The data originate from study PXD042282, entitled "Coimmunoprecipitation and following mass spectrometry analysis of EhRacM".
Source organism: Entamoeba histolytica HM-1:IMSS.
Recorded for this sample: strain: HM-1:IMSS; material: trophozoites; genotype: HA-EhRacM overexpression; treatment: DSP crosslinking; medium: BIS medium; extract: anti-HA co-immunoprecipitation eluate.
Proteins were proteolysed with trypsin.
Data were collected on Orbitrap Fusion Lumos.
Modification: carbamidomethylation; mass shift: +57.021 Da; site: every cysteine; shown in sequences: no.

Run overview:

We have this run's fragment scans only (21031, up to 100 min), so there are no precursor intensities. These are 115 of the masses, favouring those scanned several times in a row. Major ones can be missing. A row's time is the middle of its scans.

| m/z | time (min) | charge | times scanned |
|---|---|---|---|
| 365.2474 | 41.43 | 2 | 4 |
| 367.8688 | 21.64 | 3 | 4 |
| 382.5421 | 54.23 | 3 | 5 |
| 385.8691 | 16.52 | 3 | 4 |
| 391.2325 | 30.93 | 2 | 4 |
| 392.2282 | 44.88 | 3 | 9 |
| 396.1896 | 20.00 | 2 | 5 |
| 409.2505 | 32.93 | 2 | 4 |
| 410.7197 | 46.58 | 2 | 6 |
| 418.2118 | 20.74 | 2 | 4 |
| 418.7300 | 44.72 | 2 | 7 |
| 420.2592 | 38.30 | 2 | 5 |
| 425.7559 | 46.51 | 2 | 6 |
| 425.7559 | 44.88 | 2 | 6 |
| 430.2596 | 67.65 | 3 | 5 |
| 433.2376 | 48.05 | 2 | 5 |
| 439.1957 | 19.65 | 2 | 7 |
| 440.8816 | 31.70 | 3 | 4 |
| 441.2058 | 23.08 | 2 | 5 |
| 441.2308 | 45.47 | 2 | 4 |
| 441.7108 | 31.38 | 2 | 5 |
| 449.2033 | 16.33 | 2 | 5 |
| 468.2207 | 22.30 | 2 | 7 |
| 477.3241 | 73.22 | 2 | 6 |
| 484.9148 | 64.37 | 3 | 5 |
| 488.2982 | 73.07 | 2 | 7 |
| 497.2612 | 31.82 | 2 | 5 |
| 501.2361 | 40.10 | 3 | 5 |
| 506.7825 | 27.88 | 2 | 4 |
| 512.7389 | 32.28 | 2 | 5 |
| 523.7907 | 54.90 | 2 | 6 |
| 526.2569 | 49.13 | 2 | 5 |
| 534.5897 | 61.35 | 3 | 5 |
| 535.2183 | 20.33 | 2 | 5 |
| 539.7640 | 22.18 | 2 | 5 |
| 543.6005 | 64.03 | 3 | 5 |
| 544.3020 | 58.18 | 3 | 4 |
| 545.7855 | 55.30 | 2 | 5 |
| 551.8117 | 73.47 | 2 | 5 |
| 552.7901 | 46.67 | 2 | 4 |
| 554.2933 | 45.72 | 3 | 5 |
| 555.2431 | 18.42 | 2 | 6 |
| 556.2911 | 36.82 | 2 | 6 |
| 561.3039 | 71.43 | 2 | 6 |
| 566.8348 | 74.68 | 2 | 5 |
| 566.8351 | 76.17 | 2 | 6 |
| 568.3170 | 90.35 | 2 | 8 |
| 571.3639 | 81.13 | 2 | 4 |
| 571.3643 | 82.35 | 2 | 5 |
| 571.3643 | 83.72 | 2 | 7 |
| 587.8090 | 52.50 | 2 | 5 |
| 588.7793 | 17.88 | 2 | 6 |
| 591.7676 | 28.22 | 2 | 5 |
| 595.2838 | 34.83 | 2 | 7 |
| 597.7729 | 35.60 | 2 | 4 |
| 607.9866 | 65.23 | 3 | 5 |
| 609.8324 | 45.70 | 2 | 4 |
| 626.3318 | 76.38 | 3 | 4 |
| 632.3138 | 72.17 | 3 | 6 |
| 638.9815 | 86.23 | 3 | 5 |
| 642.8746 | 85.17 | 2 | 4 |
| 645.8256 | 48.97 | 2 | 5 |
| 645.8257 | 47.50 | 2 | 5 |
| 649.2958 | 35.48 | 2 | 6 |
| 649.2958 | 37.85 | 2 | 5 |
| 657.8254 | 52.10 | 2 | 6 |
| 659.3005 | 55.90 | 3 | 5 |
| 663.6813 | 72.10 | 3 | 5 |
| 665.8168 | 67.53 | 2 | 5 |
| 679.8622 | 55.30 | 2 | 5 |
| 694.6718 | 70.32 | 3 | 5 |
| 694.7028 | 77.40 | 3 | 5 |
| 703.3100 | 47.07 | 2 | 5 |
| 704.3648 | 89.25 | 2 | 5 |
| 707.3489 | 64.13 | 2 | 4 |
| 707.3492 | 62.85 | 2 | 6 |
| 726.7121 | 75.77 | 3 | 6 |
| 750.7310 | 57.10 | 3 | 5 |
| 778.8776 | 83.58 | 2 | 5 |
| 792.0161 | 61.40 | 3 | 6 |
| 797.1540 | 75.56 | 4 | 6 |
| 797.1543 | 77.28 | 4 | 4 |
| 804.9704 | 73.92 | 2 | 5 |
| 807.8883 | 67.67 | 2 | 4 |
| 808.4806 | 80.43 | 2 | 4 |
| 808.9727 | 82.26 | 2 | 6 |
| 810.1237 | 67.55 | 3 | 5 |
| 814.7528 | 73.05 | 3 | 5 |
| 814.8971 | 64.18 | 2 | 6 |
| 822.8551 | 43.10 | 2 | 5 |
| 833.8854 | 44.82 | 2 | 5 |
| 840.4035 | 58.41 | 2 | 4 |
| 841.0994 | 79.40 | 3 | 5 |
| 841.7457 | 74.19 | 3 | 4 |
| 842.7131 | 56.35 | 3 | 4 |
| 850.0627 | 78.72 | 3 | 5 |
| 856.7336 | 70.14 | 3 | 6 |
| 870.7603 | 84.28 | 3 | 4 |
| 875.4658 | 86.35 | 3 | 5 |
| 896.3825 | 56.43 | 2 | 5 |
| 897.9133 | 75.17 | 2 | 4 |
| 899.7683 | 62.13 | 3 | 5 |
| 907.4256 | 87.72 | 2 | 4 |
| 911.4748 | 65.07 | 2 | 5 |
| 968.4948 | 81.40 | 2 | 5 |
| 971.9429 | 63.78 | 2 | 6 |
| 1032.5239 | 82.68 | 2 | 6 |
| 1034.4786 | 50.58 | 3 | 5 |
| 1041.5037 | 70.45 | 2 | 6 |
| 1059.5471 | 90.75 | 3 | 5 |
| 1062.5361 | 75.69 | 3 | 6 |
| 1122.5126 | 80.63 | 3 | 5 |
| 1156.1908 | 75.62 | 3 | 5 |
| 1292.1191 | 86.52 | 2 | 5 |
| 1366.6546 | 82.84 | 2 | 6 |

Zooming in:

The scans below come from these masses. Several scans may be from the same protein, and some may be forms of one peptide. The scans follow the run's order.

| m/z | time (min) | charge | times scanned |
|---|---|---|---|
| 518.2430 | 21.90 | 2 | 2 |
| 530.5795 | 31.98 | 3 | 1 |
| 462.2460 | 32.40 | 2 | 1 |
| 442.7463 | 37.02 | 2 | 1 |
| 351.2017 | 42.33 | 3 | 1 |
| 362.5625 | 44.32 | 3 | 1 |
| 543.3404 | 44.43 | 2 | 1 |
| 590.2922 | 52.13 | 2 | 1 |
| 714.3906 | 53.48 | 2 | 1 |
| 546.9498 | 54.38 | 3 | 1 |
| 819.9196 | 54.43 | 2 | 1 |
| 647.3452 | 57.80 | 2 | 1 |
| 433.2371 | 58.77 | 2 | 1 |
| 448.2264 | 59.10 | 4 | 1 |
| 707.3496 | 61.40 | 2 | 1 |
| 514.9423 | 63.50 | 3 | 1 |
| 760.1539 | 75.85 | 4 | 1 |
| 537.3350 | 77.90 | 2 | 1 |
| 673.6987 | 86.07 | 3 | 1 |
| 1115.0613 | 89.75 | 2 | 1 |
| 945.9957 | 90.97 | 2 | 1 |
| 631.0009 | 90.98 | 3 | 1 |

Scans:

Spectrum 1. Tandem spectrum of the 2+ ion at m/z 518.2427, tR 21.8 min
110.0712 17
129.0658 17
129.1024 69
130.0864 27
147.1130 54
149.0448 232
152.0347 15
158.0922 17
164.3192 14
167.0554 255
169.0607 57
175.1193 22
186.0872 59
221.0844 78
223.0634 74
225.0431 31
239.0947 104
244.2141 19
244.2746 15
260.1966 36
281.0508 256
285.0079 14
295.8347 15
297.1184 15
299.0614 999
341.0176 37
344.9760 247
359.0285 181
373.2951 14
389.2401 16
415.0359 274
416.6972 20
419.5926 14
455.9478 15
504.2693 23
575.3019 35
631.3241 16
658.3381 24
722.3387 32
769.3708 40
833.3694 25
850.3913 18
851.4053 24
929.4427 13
Leading candidate: GQQM[Oxidation]ADELK
Est. probability: 0.90
From: small monomeric GTPase (EHI_190440, C4M9T7)
Peaks accounted for:
| m/z | ion |
|---|---|
| 129.1024 | y1-H2O |
| 130.0864 | y1-NH3 |
| 147.1130 | y1 |
| 158.0922 | a2 |
| 169.0607 | b2-NH3 |
| 186.0872 | b2 |
| 260.1966 | y2 |
| 297.1184 | b3-NH3 |
| 389.2401 | y3 |
| 416.6972 | y7-H2O++ |
| 504.2693 | y4 |
| 575.3019 | y5 |
| 658.3381 | y6-CH4SO |
| 722.3387 | y6 |
| 833.3694 | y7-NH3 |
| 850.3913 | y7 |

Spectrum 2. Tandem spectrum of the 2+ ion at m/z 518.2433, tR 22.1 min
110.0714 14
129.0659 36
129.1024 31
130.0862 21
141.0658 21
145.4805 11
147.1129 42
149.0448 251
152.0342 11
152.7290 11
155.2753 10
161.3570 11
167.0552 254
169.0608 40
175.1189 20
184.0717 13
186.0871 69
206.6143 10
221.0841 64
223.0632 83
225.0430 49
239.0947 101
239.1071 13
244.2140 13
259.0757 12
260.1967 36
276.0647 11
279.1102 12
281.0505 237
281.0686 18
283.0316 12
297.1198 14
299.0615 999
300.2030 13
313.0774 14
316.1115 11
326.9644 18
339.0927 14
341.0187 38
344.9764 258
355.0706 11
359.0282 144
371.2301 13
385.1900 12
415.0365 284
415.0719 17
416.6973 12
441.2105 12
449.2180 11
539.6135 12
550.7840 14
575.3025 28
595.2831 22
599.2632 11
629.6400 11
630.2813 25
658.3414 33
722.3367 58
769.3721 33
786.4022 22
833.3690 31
The same precursor as scan 1 and at about the same time. Recurring here: that scan's b2, y1, y2, y5 and y6.
Leading candidate: GQQM[Oxidation]ADELK
Est. probability: 0.90
From: small monomeric GTPase (EHI_190440, C4M9T7)
Peaks accounted for:
| m/z | ion |
|---|---|
| 129.1024 | y1-H2O |
| 130.0862 | y1-NH3 |
| 147.1129 | y1 |
| 169.0608 | b2-NH3 |
| 186.0871 | b2 |
| 260.1967 | y2 |
| 297.1198 | b3-NH3 |
| 371.2301 | y3-H2O |
| 416.6973 | y7-H2O++ |
| 575.3025 | y5 |
| 658.3414 | y6-CH4SO |
| 722.3367 | y6 |
| 786.4022 | y7-CH4SO |
| 833.3690 | y7-NH3 |

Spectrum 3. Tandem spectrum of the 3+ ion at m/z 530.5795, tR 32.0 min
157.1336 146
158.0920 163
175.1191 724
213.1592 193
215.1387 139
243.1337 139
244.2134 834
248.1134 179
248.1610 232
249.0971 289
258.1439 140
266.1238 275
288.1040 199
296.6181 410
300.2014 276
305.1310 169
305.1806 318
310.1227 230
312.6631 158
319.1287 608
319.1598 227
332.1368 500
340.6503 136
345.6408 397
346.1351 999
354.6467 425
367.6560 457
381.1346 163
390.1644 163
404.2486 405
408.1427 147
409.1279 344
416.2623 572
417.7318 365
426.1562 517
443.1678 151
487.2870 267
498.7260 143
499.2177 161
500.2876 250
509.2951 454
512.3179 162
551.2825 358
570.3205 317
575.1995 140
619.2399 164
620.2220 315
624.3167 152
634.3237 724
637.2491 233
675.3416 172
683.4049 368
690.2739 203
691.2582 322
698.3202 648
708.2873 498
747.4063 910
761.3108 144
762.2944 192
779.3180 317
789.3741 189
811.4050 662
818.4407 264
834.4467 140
Leading candidate: QHCPNAALM[Oxidation]M[Oxidation]VGTK
Est. probability: 0.99
From: small monomeric GTPase (EHI_190440, C4M9T7)
Peaks accounted for:
| m/z | ion |
|---|---|
| 248.1134 | b2-H2O |
| 248.1610 | y2 |
| 249.0971 | b2-NH3 |
| 258.1439 | internal VGT |
| 266.1238 | b2 |
| 305.1806 | y3 |
| 310.1227 | b5-H2O++ |
| 319.1287 | b5++ |
| 345.6408 | b6-H2O++ |
| 346.1351 | b6-NH3++ |
| 354.6467 | b6++ |
| 390.1644 | b7++ |
| 404.2486 | y4 |
| 408.1427 | b3-H2O |
| 409.1279 | b3-NH3 |
| 426.1562 | b3 |
| 443.1678 | internal CPNA |
| 487.2870 | y5-CH4SO |
| 551.2825 | y5 |
| 619.2399 | b5-H2O |
| 620.2220 | b5-NH3 |
| 634.3237 | y6-CH4SO |
| 637.2491 | b5 |
| 690.2739 | b6-H2O |
| 691.2582 | b6-NH3 |
| 698.3202 | y6 |
| 708.2873 | b6 |
| 747.4063 | y7-CH4SO |
| 761.3108 | b7-H2O |
| 762.2944 | b7-NH3 |
| 779.3180 | b7 |
| 811.4050 | y7 |
| 818.4407 | y8-CH4SO |

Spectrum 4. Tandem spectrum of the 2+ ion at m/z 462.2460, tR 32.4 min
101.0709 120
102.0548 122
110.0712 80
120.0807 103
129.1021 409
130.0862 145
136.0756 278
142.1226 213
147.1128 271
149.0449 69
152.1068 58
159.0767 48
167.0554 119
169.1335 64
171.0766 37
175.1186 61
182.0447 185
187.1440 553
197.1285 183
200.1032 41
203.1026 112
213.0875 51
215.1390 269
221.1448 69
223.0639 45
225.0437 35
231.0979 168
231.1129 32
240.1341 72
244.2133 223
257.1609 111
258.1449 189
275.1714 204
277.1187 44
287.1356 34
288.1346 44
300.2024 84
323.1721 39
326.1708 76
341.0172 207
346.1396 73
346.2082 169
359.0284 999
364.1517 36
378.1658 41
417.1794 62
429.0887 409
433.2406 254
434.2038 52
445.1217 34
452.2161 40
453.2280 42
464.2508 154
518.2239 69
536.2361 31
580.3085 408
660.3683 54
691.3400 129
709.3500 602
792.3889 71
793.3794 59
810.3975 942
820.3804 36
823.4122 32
Leading candidate: ITEFSAQK
Est. probability: 0.99
From: Pyrophosphate--fructose 6-phosphate 1-phosphotransferase (EHI_000730, C4LZC2)
Peaks accounted for:
| m/z | ion |
|---|---|
| 101.0709 | immonium Q |
| 102.0548 | immonium E |
| 120.0807 | immonium F |
| 129.1021 | y1-H2O |
| 130.0862 | y1-NH3 |
| 147.1128 | y1 |
| 159.0767 | internal SA |
| 187.1440 | a2 |
| 197.1285 | b2-H2O |
| 200.1032 | internal AQ |
| 203.1026 | internal TE-CO |
| 213.0875 | internal TE-H2O |
| 215.1390 | b2 |
| 231.0979 | internal TE |
| 257.1609 | y2-H2O |
| 258.1449 | y2-NH3 |
| 275.1714 | y2 |
| 277.1187 | internal EF |
| 287.1356 | internal SAQ |
| 326.1708 | b3-H2O |
| 346.1396 | internal EFS-H2O |
| 346.2082 | y3 |
| 364.1517 | internal EFS |
| 378.1658 | internal TEF |
| 433.2406 | y4 |
| 434.2038 | internal FSAQ |
| 580.3085 | y5 |
| 691.3400 | y6-H2O |
| 709.3500 | y6 |
| 792.3889 | y7-H2O |
| 793.3794 | y7-NH3 |
| 810.3975 | y7 |

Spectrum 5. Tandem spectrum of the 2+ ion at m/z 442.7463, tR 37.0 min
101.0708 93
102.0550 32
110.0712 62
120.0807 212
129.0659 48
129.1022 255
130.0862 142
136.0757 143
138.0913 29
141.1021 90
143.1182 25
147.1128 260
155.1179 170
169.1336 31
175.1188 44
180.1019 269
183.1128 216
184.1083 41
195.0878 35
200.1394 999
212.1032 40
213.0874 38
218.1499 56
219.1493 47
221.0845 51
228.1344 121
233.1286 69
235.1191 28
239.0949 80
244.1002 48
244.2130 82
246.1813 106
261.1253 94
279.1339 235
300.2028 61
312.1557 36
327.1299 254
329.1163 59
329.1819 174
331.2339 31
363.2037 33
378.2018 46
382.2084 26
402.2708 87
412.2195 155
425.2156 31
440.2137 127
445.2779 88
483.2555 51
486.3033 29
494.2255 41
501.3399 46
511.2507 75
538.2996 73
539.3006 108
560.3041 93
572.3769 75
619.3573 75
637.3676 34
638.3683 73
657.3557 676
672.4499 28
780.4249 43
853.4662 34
Leading candidate: NLPDNIAK
Est. probability: 0.99
From: Pyrophosphate--fructose 6-phosphate 1-phosphotransferase (EHI_000730, C4LZC2)
Peaks accounted for:
| m/z | ion |
|---|---|
| 129.1022 | y1-H2O |
| 130.0862 | y1-NH3 |
| 147.1128 | y1 |
| 200.1394 | a2 |
| 218.1499 | y2 |
| 228.1344 | b2 |
| 327.1299 | internal PDN |
| 329.1819 | y6++ |
| 331.2339 | y3 |
| 412.2195 | a4 |
| 440.2137 | b4 |
| 445.2779 | y4 |
| 511.2507 | internal PDNIA |
| 560.3041 | y5 |
| 657.3557 | y6 |

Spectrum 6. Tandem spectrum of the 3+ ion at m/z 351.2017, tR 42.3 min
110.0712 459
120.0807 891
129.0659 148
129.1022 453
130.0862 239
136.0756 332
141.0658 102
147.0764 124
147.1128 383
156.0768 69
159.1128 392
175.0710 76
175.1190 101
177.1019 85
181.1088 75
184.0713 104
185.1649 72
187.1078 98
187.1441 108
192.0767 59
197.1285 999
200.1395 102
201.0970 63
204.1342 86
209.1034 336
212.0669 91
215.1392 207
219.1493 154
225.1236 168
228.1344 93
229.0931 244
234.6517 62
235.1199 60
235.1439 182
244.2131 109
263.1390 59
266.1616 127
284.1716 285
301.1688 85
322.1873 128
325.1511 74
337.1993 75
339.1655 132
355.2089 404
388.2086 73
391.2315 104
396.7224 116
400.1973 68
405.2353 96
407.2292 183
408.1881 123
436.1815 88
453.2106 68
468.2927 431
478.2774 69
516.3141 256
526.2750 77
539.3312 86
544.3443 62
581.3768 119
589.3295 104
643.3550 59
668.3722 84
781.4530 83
Leading candidate: ELNNLLAHK
Est. probability: 0.99
From: Pyrophosphate--fructose 6-phosphate 1-phosphotransferase (EHI_000730, C4LZC2)
Peaks accounted for:
| m/z | ion |
|---|---|
| 110.0712 | immonium H |
| 129.1022 | y1-H2O |
| 130.0862 | y1-NH3 |
| 147.1128 | y1 |
| 215.1392 | a2 |
| 225.1236 | b2-H2O |
| 234.6517 | y4++ |
| 266.1616 | y2-H2O |
| 284.1716 | y2 |
| 322.1873 | internal LAH |
| 337.1993 | y3-H2O |
| 339.1655 | b3-H2O |
| 355.2089 | y3 |
| 396.7224 | y7-NH3++ |
| 405.2353 | y7++ |
| 453.2106 | b4-H2O |
| 468.2927 | y4 |
| 581.3768 | y5 |

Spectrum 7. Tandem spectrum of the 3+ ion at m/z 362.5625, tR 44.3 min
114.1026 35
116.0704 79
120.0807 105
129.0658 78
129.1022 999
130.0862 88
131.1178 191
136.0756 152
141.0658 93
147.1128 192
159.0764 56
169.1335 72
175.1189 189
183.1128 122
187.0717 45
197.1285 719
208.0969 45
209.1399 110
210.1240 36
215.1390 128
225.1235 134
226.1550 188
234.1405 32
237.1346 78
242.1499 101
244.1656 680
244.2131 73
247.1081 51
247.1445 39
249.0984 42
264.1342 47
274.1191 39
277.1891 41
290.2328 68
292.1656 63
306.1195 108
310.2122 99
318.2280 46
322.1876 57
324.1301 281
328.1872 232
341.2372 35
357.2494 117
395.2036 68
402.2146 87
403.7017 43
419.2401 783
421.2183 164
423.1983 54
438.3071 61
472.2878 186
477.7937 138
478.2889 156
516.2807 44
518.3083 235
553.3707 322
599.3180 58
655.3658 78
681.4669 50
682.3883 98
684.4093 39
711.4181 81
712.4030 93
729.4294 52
Leading candidate: LQYKPVLPK
Est. probability: 0.98
From: Pyrophosphate--fructose 6-phosphate 1-phosphotransferase (EHI_000730, C4LZC2)
Peaks accounted for:
| m/z | ion |
|---|---|
| 129.1022 | y1-H2O |
| 130.0862 | y1-NH3 |
| 136.0756 | immonium Y |
| 147.1128 | y1 |
| 225.1235 | b2-NH3 |
| 226.1550 | y2-H2O |
| 242.1499 | b2 |
| 244.1656 | y2 |
| 277.1891 | y5++ |
| 310.2122 | internal PVL |
| 341.2372 | y6++ |
| 357.2494 | y3 |
| 438.3071 | y4-H2O |
| 478.2889 | y8-NH3++ |
| 516.2807 | b4-NH3 |
| 553.3707 | y5 |
| 681.4669 | y6 |
| 711.4181 | b6-H2O |
| 712.4030 | b6-NH3 |
| 729.4294 | b6 |

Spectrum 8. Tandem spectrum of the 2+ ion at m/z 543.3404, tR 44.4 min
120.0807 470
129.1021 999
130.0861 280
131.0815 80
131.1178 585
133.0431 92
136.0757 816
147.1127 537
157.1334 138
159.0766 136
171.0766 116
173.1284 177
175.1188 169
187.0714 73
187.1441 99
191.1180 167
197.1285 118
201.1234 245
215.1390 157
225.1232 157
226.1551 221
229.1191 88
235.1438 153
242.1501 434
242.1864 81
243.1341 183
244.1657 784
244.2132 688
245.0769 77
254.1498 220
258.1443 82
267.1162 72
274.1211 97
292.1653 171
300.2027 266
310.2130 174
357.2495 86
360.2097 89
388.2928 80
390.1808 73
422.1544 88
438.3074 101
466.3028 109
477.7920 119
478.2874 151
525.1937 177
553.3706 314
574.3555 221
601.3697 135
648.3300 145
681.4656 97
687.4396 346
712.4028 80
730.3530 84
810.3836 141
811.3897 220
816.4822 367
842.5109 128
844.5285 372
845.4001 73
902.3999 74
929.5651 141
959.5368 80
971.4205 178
The same neutral mass as scan 7, at another charge and at about the same time. Shared peaks include that scan's b2, y1, y2, y3, y5 and y6.
Leading candidate: LQYKPVLPK
Est. probability: 0.99
From: Pyrophosphate--fructose 6-phosphate 1-phosphotransferase (EHI_000730, C4LZC2)
Peaks accounted for:
| m/z | ion |
|---|---|
| 129.1021 | y1-H2O |
| 130.0861 | y1-NH3 |
| 136.0757 | immonium Y |
| 147.1127 | y1 |
| 225.1232 | b2-NH3 |
| 226.1551 | y2-H2O |
| 242.1501 | b2 |
| 244.1657 | y2 |
| 310.2130 | internal PVL |
| 357.2495 | y3 |
| 438.3074 | y4-H2O |
| 478.2874 | y8-NH3++ |
| 553.3706 | y5 |
| 681.4656 | y6 |
| 712.4028 | b6-NH3 |
| 842.5109 | b7 |
| 844.5285 | y7 |

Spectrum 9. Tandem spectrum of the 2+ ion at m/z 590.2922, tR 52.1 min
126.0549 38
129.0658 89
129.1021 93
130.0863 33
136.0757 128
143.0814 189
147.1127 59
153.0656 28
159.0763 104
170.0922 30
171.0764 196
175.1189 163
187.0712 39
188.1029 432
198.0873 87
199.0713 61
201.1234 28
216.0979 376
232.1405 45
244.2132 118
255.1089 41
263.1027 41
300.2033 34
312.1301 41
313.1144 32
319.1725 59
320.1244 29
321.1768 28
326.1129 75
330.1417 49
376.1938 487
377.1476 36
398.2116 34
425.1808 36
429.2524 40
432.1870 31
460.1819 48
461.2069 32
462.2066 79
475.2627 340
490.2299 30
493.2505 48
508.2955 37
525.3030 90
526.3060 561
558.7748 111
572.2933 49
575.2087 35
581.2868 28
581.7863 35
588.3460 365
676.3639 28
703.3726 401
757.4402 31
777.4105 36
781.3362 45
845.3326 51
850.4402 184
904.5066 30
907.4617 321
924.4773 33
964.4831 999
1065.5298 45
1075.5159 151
Leading candidate: NTGGFDLVGSGR
Est. probability: 0.99
From: Pyrophosphate--fructose 6-phosphate 1-phosphotransferase (EHI_000730, C4LZC2)
Peaks accounted for:
| m/z | ion |
|---|---|
| 159.0763 | internal TG |
| 175.1189 | y1 |
| 188.1029 | a2 |
| 198.0873 | b2-H2O |
| 199.0713 | b2-NH3 |
| 216.0979 | b2 |
| 232.1405 | y2 |
| 255.1089 | b3-H2O |
| 263.1027 | internal FD |
| 312.1301 | b4-H2O |
| 313.1144 | b4-NH3 |
| 319.1725 | y3 |
| 320.1244 | internal GFD |
| 330.1417 | b4 |
| 376.1938 | y4 |
| 377.1476 | internal GGFD |
| 460.1819 | b5-NH3 |
| 475.2627 | y5 |
| 575.2087 | b6-NH3 |
| 581.2868 | prec-H2O++ |
| 581.7863 | prec-H2O++ isotope |
| 588.3460 | y6 |
| 703.3726 | y7 |
| 850.4402 | y8 |
| 907.4617 | y9 |
| 964.4831 | y10 |
| 1065.5298 | y11 |

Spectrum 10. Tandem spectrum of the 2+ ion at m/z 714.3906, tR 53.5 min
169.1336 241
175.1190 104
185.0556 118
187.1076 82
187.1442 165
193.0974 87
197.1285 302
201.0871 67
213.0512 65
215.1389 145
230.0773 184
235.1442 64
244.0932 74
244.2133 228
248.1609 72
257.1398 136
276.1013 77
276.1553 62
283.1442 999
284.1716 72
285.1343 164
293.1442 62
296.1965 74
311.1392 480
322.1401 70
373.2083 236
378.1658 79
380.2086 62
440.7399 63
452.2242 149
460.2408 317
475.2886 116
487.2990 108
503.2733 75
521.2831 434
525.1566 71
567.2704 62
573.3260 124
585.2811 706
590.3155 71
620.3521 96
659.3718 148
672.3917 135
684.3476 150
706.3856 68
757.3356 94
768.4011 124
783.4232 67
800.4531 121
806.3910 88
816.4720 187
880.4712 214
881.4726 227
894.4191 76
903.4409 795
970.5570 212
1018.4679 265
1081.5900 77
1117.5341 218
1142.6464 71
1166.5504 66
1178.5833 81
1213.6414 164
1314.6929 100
Leading candidate: ITDQGLQVISPEK
Est. probability: 0.99
From: small monomeric GTPase (EHI_190440, C4M9T7)
Peaks accounted for:
| m/z | ion |
|---|---|
| 187.1442 | a2 |
| 197.1285 | b2-H2O |
| 215.1389 | b2 |
| 276.1553 | y2 |
| 373.2083 | y3 |
| 460.2408 | y4 |
| 573.3260 | y5 |
| 672.3917 | y6 |
| 783.4232 | y7-NH3 |
| 800.4531 | y7 |
| 970.5570 | y9 |
| 1081.5900 | y10-NH3 |
| 1213.6414 | y11 |
| 1314.6929 | y12 |

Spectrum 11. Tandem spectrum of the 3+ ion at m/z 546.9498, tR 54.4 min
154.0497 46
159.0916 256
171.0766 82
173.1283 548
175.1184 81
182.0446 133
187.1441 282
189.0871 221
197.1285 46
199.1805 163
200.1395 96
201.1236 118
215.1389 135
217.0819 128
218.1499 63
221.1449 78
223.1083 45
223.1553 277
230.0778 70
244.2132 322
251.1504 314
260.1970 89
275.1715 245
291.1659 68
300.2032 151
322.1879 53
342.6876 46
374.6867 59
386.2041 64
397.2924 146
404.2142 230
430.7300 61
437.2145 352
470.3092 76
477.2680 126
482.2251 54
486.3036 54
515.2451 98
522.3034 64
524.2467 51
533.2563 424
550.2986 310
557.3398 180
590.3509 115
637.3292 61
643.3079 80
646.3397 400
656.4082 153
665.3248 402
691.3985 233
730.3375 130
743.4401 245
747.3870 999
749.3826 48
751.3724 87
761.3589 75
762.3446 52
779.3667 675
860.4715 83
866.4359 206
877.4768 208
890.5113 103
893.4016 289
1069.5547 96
Leading candidate: HIADIDNITIEEGAK
Est. probability: 0.99
From: Pyrophosphate--fructose 6-phosphate 1-phosphotransferase (EHI_000730, C4LZC2)
Peaks accounted for:
| m/z | ion |
|---|---|
| 187.1441 | internal IT-CO |
| 197.1285 | internal IT-H2O |
| 200.1395 | y2-H2O |
| 201.1236 | y2-NH3 |
| 215.1389 | internal IT |
| 218.1499 | y2 |
| 223.1553 | a2 |
| 230.0778 | internal DN |
| 251.1504 | b2 |
| 275.1715 | y3 |
| 322.1879 | b3 |
| 386.2041 | y4-H2O |
| 404.2142 | y4 |
| 437.2145 | b4 |
| 515.2451 | y5-H2O |
| 522.3034 | a5 |
| 533.2563 | y5 |
| 550.2986 | b5 |
| 637.3292 | a6 |
| 646.3397 | y6 |
| 665.3248 | b6 |
| 747.3870 | y7 |
| 751.3724 | a7 |
| 761.3589 | b7-H2O |
| 762.3446 | b7-NH3 |
| 779.3667 | b7 |
| 860.4715 | y8 |
Probable second peptide in the scan: SEWTISVGSK [z=2] - b2 217.0819, y3 291.1659, y5 477.2680, y6 590.3509, y7 691.3985, y8 877.4768

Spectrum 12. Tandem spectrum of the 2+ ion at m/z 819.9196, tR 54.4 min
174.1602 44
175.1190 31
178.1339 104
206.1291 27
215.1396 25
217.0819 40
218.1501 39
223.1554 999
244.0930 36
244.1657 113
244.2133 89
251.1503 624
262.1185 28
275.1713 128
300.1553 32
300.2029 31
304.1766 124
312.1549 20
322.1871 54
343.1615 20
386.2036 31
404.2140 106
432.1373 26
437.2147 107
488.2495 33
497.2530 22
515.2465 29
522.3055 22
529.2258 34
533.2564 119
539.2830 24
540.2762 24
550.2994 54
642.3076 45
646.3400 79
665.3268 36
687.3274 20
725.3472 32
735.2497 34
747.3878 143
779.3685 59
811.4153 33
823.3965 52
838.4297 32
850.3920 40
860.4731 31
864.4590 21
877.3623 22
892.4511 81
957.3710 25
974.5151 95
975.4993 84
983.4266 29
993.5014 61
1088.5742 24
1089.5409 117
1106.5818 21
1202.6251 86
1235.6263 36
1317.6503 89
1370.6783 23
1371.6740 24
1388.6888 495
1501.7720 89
Same neutral mass as scan 11, at another charge and at about the same time. Recurring here: scan 11's b7, y2, y3, y4, y5, y6, y7 and y8.
Leading candidate: HIADIDNITIEEGAK
Est. probability: 0.99
From: Pyrophosphate--fructose 6-phosphate 1-phosphotransferase (EHI_000730, C4LZC2)
Peaks accounted for:
| m/z | ion |
|---|---|
| 215.1396 | internal IT |
| 218.1501 | y2 |
| 223.1554 | a2 |
| 251.1503 | b2 |
| 275.1713 | y3 |
| 300.1553 | internal IAD |
| 304.1766 | b3-H2O |
| 322.1871 | b3 |
| 343.1615 | internal IDN |
| 386.2036 | y4-H2O |
| 404.2140 | y4 |
| 437.2147 | b4 |
| 488.2495 | b9-H2O++ |
| 497.2530 | b9++ |
| 515.2465 | y5-H2O |
| 522.3055 | a5 |
| 533.2564 | y5 |
| 550.2994 | b5 |
| 646.3400 | y6 |
| 665.3268 | b6 |
| 747.3878 | y7 |
| 779.3685 | b7 |
| 860.4731 | y8 |
| 864.4590 | a8 |
| 892.4511 | b8 |
| 974.5151 | y9 |
| 993.5014 | b9 |
| 1088.5742 | b10-H2O |
| 1089.5409 | y10 |
| 1106.5818 | b10 |
| 1202.6251 | y11 |
| 1235.6263 | b11 |
| 1317.6503 | y12 |
| 1370.6783 | y13-H2O |
| 1371.6740 | y13-NH3 |
| 1388.6888 | y13 |
| 1501.7720 | y14 |

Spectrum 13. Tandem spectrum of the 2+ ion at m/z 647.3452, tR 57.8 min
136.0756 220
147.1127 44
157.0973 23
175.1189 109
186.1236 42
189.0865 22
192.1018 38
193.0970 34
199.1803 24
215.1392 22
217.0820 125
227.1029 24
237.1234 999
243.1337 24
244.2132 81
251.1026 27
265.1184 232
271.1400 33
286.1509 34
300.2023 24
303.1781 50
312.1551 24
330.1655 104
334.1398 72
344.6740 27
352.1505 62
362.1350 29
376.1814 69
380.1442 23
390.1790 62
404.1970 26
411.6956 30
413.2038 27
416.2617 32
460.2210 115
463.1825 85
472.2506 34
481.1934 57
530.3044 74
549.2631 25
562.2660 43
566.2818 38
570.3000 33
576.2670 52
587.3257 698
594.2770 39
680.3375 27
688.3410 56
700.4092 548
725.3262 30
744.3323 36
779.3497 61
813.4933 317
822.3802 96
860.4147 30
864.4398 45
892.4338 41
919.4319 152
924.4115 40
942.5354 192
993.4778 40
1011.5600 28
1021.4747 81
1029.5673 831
Leading candidate: TYSELIGNIQR
Est. probability: 0.99
From: Pyrophosphate--fructose 6-phosphate 1-phosphotransferase (EHI_000730, C4LZC2)
Peaks accounted for:
| m/z | ion |
|---|---|
| 136.0756 | immonium Y |
| 175.1189 | y1 |
| 189.0865 | internal SE-CO |
| 215.1392 | internal EL-CO |
| 217.0820 | internal SE |
| 237.1234 | a2 |
| 243.1337 | internal EL |
| 251.1026 | internal YS |
| 265.1184 | b2 |
| 286.1509 | y2-NH3 |
| 303.1781 | y2 |
| 312.1551 | internal SEL-H2O |
| 330.1655 | internal SEL |
| 334.1398 | b3-H2O |
| 352.1505 | b3 |
| 362.1350 | internal YSE-H2O |
| 380.1442 | internal YSE |
| 416.2617 | y3 |
| 463.1825 | b4-H2O |
| 481.1934 | b4 |
| 530.3044 | y4 |
| 566.2818 | a5 |
| 570.3000 | y5-NH3 |
| 576.2670 | b5-H2O |
| 587.3257 | y5 |
| 594.2770 | b5 |
| 700.4092 | y6 |
| 813.4933 | y7 |
| 860.4147 | b8-H2O |
| 942.5354 | y8 |
| 1011.5600 | y9-H2O |
| 1029.5673 | y9 |

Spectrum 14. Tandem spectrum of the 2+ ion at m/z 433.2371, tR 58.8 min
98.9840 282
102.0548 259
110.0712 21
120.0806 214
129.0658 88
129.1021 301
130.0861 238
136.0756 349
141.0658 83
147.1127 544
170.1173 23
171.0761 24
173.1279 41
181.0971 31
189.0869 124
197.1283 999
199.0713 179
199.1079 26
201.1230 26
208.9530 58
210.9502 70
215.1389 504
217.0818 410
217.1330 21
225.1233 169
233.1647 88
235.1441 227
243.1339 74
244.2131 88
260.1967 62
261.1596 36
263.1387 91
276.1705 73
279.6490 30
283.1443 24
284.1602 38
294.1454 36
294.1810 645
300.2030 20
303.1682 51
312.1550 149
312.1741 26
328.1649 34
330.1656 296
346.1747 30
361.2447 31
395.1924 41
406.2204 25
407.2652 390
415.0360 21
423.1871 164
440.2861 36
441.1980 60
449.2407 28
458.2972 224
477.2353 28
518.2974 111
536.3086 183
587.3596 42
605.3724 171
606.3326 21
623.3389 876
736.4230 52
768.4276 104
Leading candidate: ELSELFK
Est. probability: 0.99
From: Pyrophosphate--fructose 6-phosphate 1-phosphotransferase (EHI_000730, C4LZC2)
Peaks accounted for:
| m/z | ion |
|---|---|
| 102.0548 | a1 |
| 120.0806 | immonium F |
| 129.1021 | y1-H2O |
| 130.0861 | y1-NH3 |
| 147.1127 | y1 |
| 173.1279 | internal LS-CO |
| 189.0869 | internal SE-CO |
| 199.0713 | internal SE-H2O |
| 201.1230 | internal LS |
| 215.1389 | a2 |
| 217.0818 | internal SE |
| 225.1233 | b2-H2O |
| 233.1647 | internal LF-CO |
| 243.1339 | b2 |
| 261.1596 | internal LF |
| 276.1705 | y2-H2O |
| 294.1810 | y2 |
| 303.1682 | y5-H2O++ |
| 312.1550 | b3-H2O |
| 312.1741 | y5++ |
| 330.1656 | b3 |
| 407.2652 | y3 |
| 441.1980 | b4-H2O |
| 477.2353 | internal SELF |
| 518.2974 | y4-H2O |
| 536.3086 | y4 |
| 623.3389 | y5 |
| 736.4230 | y6 |

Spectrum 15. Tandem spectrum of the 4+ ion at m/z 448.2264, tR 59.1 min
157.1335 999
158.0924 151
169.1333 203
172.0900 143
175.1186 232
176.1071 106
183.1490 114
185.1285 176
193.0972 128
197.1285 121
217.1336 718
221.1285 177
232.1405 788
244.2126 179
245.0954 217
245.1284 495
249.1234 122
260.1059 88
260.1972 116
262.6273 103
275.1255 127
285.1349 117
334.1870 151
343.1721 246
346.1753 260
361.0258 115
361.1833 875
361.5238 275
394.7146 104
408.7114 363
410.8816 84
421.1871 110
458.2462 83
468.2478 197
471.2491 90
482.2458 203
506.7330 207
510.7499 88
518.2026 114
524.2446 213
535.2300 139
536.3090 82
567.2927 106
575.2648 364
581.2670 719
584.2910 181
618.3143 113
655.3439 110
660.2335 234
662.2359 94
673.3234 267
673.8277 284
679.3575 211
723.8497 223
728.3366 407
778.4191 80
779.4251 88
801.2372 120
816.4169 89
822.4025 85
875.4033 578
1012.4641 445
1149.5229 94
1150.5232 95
Leading candidate: VPFTPVHHFFGYEGR
Est. probability: 0.99
From: Pyrophosphate--fructose 6-phosphate 1-phosphotransferase (EHI_000730, C4LZC2)
Peaks accounted for:
| m/z | ion |
|---|---|
| 158.0924 | y1-NH3 |
| 169.1333 | a2 |
| 172.0900 | y3-H2O++ |
| 175.1186 | y1 |
| 197.1285 | b2 |
| 217.1336 | internal PF-CO |
| 221.1285 | internal FT-CO |
| 232.1405 | y2 |
| 245.1284 | internal PF |
| 249.1234 | internal FT |
| 262.6273 | y4++ |
| 275.1255 | internal HH |
| 285.1349 | internal HF |
| 334.1870 | internal PVH |
| 343.1721 | y3-H2O |
| 346.1753 | internal PFT |
| 361.1833 | y3 |
| 458.2462 | b8++ |
| 471.2491 | internal PVHH |
| 506.7330 | y8++ |
| 524.2446 | y4 |
| 575.2648 | y9++ |
| 581.2670 | y5 |
| 618.3143 | internal PVHHF |
| 673.3234 | y11++ |
| 673.8277 | y11++ isotope |
| 679.3575 | internal PFTPVH |
| 723.8497 | y12++ |
| 728.3366 | y6 |
| 778.4191 | b7 |
| 875.4033 | y7 |
| 1012.4641 | y8 |
| 1149.5229 | y9 |
| 1150.5232 | y9 isotope |

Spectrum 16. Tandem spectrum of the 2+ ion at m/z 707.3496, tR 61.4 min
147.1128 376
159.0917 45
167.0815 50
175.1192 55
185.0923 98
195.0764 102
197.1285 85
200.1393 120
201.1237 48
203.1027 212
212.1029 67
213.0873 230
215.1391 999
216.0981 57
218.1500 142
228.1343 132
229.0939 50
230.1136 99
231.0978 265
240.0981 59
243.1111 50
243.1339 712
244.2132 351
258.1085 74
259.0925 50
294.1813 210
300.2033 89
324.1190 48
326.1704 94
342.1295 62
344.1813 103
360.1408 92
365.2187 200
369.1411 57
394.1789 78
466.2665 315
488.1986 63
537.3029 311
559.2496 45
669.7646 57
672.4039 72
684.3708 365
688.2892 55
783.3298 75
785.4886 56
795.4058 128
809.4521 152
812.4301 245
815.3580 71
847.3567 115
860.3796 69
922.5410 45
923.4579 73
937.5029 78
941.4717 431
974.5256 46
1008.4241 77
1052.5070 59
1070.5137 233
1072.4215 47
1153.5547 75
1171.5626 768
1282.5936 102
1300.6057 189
Leading candidate: IETEEQFATAFK
Est. probability: 0.99
From: Pyrophosphate--fructose 6-phosphate 1-phosphotransferase (EHI_000730, C4LZC2)
Peaks accounted for:
| m/z | ion |
|---|---|
| 147.1128 | y1 |
| 203.1027 | internal ET-CO |
| 213.0873 | internal ET-H2O |
| 215.1391 | a2 |
| 230.1136 | internal EQ-CO |
| 231.0978 | internal ET |
| 240.0981 | internal EQ-H2O |
| 243.1339 | b2 |
| 258.1085 | internal EQ |
| 259.0925 | internal EE |
| 294.1813 | y2 |
| 326.1704 | b3-H2O |
| 342.1295 | internal ETE-H2O |
| 344.1813 | b3 |
| 360.1408 | internal ETE |
| 365.2187 | y3 |
| 466.2665 | y4 |
| 488.1986 | internal TEEQ |
| 537.3029 | y5 |
| 684.3708 | y6 |
| 795.4058 | y7-NH3 |
| 812.4301 | y7 |
| 923.4579 | y8-H2O |
| 941.4717 | y8 |
| 1052.5070 | y9-H2O |
| 1070.5137 | y9 |
| 1153.5547 | y10-H2O |
| 1171.5626 | y10 |
| 1282.5936 | y11-H2O |
| 1300.6057 | y11 |

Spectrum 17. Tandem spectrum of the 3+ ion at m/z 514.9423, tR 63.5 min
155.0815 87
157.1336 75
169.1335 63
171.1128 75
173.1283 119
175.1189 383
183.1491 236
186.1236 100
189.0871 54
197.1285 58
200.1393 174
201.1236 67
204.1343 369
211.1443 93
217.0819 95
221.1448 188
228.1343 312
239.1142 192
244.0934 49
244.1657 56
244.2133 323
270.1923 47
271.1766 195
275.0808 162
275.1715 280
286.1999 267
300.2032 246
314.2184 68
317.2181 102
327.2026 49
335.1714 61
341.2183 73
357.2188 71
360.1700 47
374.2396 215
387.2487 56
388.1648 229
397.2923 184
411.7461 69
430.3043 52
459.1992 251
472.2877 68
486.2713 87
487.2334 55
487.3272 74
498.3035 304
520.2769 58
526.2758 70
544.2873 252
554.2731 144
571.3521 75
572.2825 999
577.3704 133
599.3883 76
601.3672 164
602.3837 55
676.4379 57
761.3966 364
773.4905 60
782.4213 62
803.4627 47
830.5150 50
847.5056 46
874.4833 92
Leading candidate: HTYGLPICNIVAGK
Est. probability: 0.99
From: Pyrophosphate--fructose 6-phosphate 1-phosphotransferase (EHI_000730, C4LZC2)
Peaks accounted for:
| m/z | ion |
|---|---|
| 186.1236 | y2-H2O |
| 204.1343 | y2 |
| 228.1343 | internal VAG |
| 239.1142 | b2 |
| 244.1657 | y5++ |
| 275.1715 | y3 |
| 327.2026 | internal NIV |
| 335.1714 | b6++ |
| 341.2183 | internal IVAG |
| 374.2396 | y4 |
| 388.1648 | internal ICN |
| 459.1992 | b4 |
| 486.2713 | y9++ |
| 487.2334 | internal CNIV |
| 487.3272 | y5 |
| 544.2873 | a5 |
| 554.2731 | b5-H2O |
| 572.2825 | b5 |
| 601.3672 | y6 |
| 761.3966 | y7 |
| 782.4213 | b7 |
| 874.4833 | y8 |

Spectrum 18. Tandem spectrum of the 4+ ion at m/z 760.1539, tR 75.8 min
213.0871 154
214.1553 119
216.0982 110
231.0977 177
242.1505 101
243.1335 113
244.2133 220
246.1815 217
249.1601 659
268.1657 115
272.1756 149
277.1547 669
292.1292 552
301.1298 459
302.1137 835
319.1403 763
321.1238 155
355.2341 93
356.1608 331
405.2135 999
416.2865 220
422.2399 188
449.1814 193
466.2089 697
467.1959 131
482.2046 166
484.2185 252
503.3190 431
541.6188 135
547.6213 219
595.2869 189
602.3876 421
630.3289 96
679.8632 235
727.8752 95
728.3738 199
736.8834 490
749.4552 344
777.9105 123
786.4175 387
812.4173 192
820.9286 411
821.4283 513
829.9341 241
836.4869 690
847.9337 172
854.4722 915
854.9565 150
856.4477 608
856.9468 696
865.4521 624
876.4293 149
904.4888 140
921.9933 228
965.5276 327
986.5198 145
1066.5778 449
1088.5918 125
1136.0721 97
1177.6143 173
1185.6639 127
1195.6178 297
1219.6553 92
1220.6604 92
Leading candidate: QLLLDRDPHGNVNVSAIETESFVSGIVK
Est. probability: 0.99
From: Pyrophosphate--fructose 6-phosphate 1-phosphotransferase (EHI_000730, C4LZC2)
Peaks accounted for:
| m/z | ion |
|---|---|
| 213.0871 | internal DP |
| 214.1553 | a2 |
| 231.0977 | internal ET |
| 242.1505 | b2 |
| 243.1335 | internal IE |
| 246.1815 | y2 |
| 355.2341 | b3 |
| 416.2865 | y4 |
| 484.2185 | internal DRDP |
| 503.3190 | y5 |
| 602.3876 | y6 |
| 630.3289 | b11++ |
| 679.8632 | b12++ |
| 727.8752 | b13-H2O++ |
| 728.3738 | b13-NH3++ |
| 736.8834 | b13++ |
| 749.4552 | y7 |
| 777.9105 | b14-NH3++ |
| 786.4175 | b14++ |
| 820.9286 | b15-H2O++ |
| 821.4283 | b15-NH3++ |
| 829.9341 | b15++ |
| 836.4869 | y8 |
| 854.4722 | b7 |
| 856.4477 | b16-H2O++ |
| 856.9468 | b16-NH3++ |
| 865.4521 | b16++ |
| 921.9933 | b17++ |
| 965.5276 | y9 |
| 986.5198 | b18++ |
| 1066.5778 | y10 |
| 1088.5918 | b9 |
| 1136.0721 | b21-H2O++ |
| 1177.6143 | y11-H2O |
| 1195.6178 | y11 |

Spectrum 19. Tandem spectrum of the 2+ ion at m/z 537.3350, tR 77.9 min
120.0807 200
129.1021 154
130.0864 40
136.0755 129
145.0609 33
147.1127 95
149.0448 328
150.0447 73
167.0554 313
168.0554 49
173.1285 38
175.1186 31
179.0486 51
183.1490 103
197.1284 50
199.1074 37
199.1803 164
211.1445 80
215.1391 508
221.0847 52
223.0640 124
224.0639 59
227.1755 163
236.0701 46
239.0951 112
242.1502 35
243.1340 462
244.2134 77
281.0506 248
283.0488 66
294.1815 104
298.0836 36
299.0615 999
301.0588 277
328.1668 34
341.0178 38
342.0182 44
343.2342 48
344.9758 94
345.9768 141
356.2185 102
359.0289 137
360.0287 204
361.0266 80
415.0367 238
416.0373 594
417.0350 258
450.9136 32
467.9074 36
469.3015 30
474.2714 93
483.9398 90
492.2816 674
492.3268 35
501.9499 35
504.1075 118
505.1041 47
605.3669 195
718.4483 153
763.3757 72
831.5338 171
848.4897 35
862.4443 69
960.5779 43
Leading candidate: LEIIIPTFK
Est. probability: 0.99
From: Uncharacterized protein (EHI_153030, B1N2D5)
Peaks accounted for:
| m/z | ion |
|---|---|
| 120.0807 | immonium F |
| 129.1021 | y1-H2O |
| 130.0864 | y1-NH3 |
| 147.1127 | y1 |
| 215.1391 | a2 |
| 243.1340 | b2 |
| 294.1815 | y2 |
| 356.2185 | b3 |
| 469.3015 | b4 |
| 474.2714 | y4-H2O |
| 492.2816 | y4 |
| 605.3669 | y5 |
| 718.4483 | y6 |
| 831.5338 | y7 |
| 960.5779 | y8 |

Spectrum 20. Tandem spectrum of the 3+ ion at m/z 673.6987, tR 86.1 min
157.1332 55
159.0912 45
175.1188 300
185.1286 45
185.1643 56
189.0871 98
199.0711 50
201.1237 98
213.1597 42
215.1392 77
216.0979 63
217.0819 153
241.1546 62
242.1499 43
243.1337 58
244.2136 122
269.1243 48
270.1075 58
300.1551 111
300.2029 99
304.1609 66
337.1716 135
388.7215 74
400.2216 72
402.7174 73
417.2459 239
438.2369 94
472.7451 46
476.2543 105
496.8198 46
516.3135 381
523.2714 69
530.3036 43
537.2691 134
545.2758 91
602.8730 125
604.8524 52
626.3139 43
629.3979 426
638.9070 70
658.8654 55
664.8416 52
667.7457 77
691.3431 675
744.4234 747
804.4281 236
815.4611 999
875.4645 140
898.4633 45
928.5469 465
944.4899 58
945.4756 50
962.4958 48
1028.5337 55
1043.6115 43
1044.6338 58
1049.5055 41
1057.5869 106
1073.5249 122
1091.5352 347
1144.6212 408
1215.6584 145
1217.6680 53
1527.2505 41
Leading candidate: KM[Oxidation]TVSQIASEIADIVIER
Est. probability: 0.99
From: Pyrophosphate--fructose 6-phosphate 1-phosphotransferase (EHI_000730, C4LZC2)
Peaks accounted for:
| m/z | ion |
|---|---|
| 157.1332 | internal IA-CO |
| 175.1188 | y1 |
| 185.1286 | internal IA |
| 185.1643 | internal IV-CO |
| 189.0871 | internal SE-CO |
| 199.0711 | internal SE-H2O |
| 201.1237 | internal TV |
| 213.1597 | internal IV |
| 215.1392 | internal EI-CO |
| 216.0979 | internal SQ |
| 217.0819 | internal SE |
| 242.1499 | internal QI |
| 243.1337 | internal EI |
| 300.1551 | internal IAD |
| 304.1609 | y2 |
| 337.1716 | b6-H2O++ |
| 400.2216 | y3-NH3 |
| 402.7174 | b7++ |
| 417.2459 | y3 |
| 438.2369 | b8++ |
| 472.7451 | b9-H2O++ |
| 476.2543 | b4 |
| 516.3135 | y4 |
| 537.2691 | b10-H2O++ |
| 545.2758 | b5-H2O |
| 629.3979 | y5 |
| 691.3431 | b6 |
| 744.4234 | y6 |
| 804.4281 | b7 |
| 815.4611 | y7 |
| 875.4645 | b8 |
| 928.5469 | y8 |
| 944.4899 | b9-H2O |
| 945.4756 | b9-NH3 |
| 962.4958 | b9 |
| 1057.5869 | y9 |
| 1073.5249 | b10-H2O |
| 1091.5352 | b10 |
| 1144.6212 | y10 |
| 1215.6584 | y11 |

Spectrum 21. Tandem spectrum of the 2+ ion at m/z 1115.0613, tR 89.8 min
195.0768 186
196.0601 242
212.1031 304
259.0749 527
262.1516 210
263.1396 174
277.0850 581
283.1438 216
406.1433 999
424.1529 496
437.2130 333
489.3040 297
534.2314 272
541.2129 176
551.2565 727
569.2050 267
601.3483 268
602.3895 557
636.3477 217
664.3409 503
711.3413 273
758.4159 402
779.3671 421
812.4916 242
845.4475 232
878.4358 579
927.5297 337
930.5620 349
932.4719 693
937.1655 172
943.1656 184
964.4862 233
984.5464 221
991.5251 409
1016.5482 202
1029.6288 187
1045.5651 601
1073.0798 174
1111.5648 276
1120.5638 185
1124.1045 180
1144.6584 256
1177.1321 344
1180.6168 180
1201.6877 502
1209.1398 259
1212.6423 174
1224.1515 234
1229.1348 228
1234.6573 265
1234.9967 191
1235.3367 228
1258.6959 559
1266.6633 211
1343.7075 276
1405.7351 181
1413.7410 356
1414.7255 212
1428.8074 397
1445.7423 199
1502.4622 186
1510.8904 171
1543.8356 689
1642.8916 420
Leading candidate: EM[Oxidation]FYVDGLNDVTNILTQLK
Est. probability: 0.99
From: Uncharacterized protein (EHI_153030, B1N2D5)
Peaks accounted for:
| m/z | ion |
|---|---|
| 259.0749 | b2-H2O |
| 277.0850 | b2 |
| 406.1433 | b3-H2O |
| 424.1529 | b3 |
| 489.3040 | y4 |
| 569.2050 | b4-H2O |
| 602.3895 | y5 |
| 812.4916 | y7-NH3 |
| 930.5620 | y8 |
| 1029.6288 | y9 |
| 1144.6584 | y10 |
| 1258.6959 | y11 |
| 1428.8074 | y13 |
| 1543.8356 | y14 |
| 1642.8916 | y15 |

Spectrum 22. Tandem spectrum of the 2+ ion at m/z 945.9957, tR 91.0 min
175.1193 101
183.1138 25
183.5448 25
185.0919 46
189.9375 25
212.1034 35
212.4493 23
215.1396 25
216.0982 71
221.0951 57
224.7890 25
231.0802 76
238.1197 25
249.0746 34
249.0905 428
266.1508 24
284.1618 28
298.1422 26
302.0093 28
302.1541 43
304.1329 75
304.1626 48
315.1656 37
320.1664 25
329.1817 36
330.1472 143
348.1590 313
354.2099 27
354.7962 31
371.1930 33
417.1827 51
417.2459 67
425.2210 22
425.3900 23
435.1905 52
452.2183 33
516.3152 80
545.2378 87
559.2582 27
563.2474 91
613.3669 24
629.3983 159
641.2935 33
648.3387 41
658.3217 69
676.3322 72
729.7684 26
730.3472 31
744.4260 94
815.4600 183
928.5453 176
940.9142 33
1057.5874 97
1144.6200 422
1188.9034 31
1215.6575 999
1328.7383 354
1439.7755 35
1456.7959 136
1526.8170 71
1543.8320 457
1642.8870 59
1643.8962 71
Against scan 20, the neutral mass is about 128.10 Da lighter. Recurring here: that scan's y4, y5, y6, y7, y8, y9, y10 and y11. Moved by the same mass: scan 20's b4 to 348.1590 (b3 here), b6 to 563.2474 (b5 here), b7 to 676.3322 (b6 here).
Leading candidate: M[Oxidation]TVSQIASEIADIVIER
Est. probability: 0.99
From: Pyrophosphate--fructose 6-phosphate 1-phosphotransferase (EHI_000730, C4LZC2)
Peaks accounted for:
| m/z | ion |
|---|---|
| 175.1193 | y1 |
| 185.0919 | b2-CH4SO |
| 216.0982 | internal SQ |
| 221.0951 | a2 |
| 231.0802 | b2-H2O |
| 249.0905 | b2 |
| 284.1618 | b3-CH4SO |
| 304.1626 | y2 |
| 315.1656 | internal VSQ |
| 320.1664 | a3 |
| 329.1817 | internal SQI |
| 330.1472 | b3-H2O |
| 348.1590 | b3 |
| 371.1930 | b4-CH4SO |
| 417.1827 | b4-H2O |
| 417.2459 | y3 |
| 435.1905 | b4 |
| 516.3152 | y4 |
| 545.2378 | b5-H2O |
| 563.2474 | b5 |
| 629.3983 | y5 |
| 648.3387 | a6 |
| 658.3217 | b6-H2O |
| 676.3322 | b6 |
| 730.3472 | b7-NH3 |
| 744.4260 | y6 |
| 815.4600 | y7 |
| 928.5453 | y8 |
| 1057.5874 | y9 |
| 1144.6200 | y10 |
| 1215.6575 | y11 |
| 1328.7383 | y12 |
| 1439.7755 | y13-NH3 |
| 1456.7959 | y13 |
| 1526.8170 | y14-NH3 |
| 1543.8320 | y14 |
| 1642.8870 | y15 |
| 1643.8962 | y15 isotope |

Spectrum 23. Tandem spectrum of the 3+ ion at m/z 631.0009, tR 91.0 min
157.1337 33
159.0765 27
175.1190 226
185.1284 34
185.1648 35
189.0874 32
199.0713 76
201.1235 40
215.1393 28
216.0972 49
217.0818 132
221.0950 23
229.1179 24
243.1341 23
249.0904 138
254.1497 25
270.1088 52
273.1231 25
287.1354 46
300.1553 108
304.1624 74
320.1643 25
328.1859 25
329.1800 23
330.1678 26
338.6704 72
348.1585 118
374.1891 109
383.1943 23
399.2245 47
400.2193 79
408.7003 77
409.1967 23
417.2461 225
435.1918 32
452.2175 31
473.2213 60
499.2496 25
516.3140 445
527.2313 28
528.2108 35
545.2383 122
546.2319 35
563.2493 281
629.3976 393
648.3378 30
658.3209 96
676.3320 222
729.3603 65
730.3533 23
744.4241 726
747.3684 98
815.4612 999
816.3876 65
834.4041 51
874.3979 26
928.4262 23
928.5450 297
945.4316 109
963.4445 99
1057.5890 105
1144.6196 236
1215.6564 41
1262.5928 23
The same neutral mass as scan 22, in a different charge state and at about the same time. Recurring here: that scan's y4, y5, y6, y7, y8, y9, y10 and y11.
Leading candidate: M[Oxidation]TVSQIASEIADIVIER
Est. probability: 0.99
From: Pyrophosphate--fructose 6-phosphate 1-phosphotransferase (EHI_000730, C4LZC2)
Peaks accounted for:
| m/z | ion |
|---|---|
| 157.1337 | internal IA-CO |
| 159.0765 | internal AS |
| 175.1190 | y1 |
| 185.1284 | internal IA |
| 189.0874 | internal SE-CO |
| 199.0713 | internal SE-H2O |
| 201.1235 | internal TV |
| 215.1393 | internal EI-CO |
| 216.0972 | internal SQ |
| 217.0818 | internal SE |
| 221.0950 | a2 |
| 229.1179 | internal DI |
| 243.1341 | internal EI |
| 249.0904 | b2 |
| 287.1354 | y2-NH3 |
| 300.1553 | internal IAD |
| 304.1624 | y2 |
| 320.1643 | a3 |
| 328.1859 | internal DIV |
| 329.1800 | internal SQI |
| 330.1678 | internal SEI |
| 348.1585 | b3 |
| 399.2245 | internal ADIV |
| 400.2193 | y3-NH3 |
| 417.2461 | y3 |
| 435.1918 | b4 |
| 499.2496 | b5-CH4SO |
| 516.3140 | y4 |
| 545.2383 | b5-H2O |
| 563.2493 | b5 |
| 629.3976 | y5 |
| 648.3378 | a6 |
| 658.3209 | b6-H2O |
| 676.3320 | b6 |
| 729.3603 | b7-H2O |
| 744.4241 | y6 |
| 747.3684 | b7 |
| 815.4612 | y7 |
| 816.3876 | b8-H2O |
| 834.4041 | b8 |
| 928.5450 | y8 |
| 945.4316 | b9-H2O |
| 963.4445 | b9 |
| 1057.5890 | y9 |
| 1144.6196 | y10 |
| 1215.6564 | y11 |
| 1262.5928 | b12 |

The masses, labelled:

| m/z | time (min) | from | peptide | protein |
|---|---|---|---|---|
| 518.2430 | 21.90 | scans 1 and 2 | GQQM[Oxidation]ADELK | small monomeric GTPase (C4M9T7) |
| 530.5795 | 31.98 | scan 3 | QHCPNAALM[Oxidation]M[Oxidation]VGTK | small monomeric GTPase (C4M9T7) |
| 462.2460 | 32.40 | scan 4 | ITEFSAQK | EHI_000730 |
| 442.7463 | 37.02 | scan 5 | NLPDNIAK | EHI_000730 |
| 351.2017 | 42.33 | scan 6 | ELNNLLAHK | EHI_000730 |
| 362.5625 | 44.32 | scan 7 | LQYKPVLPK | EHI_000730 |
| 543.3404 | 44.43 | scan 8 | LQYKPVLPK | EHI_000730 |
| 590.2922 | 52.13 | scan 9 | NTGGFDLVGSGR | EHI_000730 |
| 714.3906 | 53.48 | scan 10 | ITDQGLQVISPEK | small monomeric GTPase (C4M9T7) |
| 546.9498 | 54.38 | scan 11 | HIADIDNITIEEGAK | EHI_000730 |
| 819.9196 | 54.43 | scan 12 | HIADIDNITIEEGAK | EHI_000730 |
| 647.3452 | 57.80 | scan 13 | TYSELIGNIQR | EHI_000730 |
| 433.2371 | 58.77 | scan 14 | ELSELFK | EHI_000730 |
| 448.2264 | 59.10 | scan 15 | VPFTPVHHFFGYEGR | EHI_000730 |
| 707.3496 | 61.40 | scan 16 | IETEEQFATAFK | EHI_000730 |
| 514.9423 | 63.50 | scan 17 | HTYGLPICNIVAGK | EHI_000730 |
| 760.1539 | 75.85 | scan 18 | QLLLDRDPHGNVNVSAIETESFVSGIVK | EHI_000730 |
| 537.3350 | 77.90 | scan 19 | LEIIIPTFK | Uncharacterized protein (B1N2D5) |
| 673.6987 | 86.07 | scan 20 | KM[Oxidation]TVSQIASEIADIVIER | EHI_000730 |
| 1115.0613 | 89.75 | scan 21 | EM[Oxidation]FYVDGLNDVTNILTQLK | Uncharacterized protein (B1N2D5) |
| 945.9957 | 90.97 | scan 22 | M[Oxidation]TVSQIASEIADIVIER | EHI_000730 |
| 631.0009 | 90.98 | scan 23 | M[Oxidation]TVSQIASEIADIVIER | EHI_000730 |

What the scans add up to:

- Scans 1, 2, 3 and 10: 3 peptides of small monomeric GTPase (EHI_190440, C4M9T7). These scans cover residues 104-117 and 130-151 of its 198 residues.
- Scans 4, 5, 6, 7, 8, 9, 11, 12, 13, 14, 15, 16, 17, 18, 20, 22 and 23: 14 peptides of Pyrophosphate--fructose 6-phosphate 1-phosphotransferase (EHI_000730, C4LZC2). These scans cover residues 11-34, 43-63, 133-144, 147-158, 224-234, 279-296, 325-333, 340-347, 364-399 and 409-423 of its 546 residues.
- Scans 19 and 21: 2 peptides of Uncharacterized protein (EHI_153030, B1N2D5). These scans cover residues 413-421 and 623-641 of its 690 residues.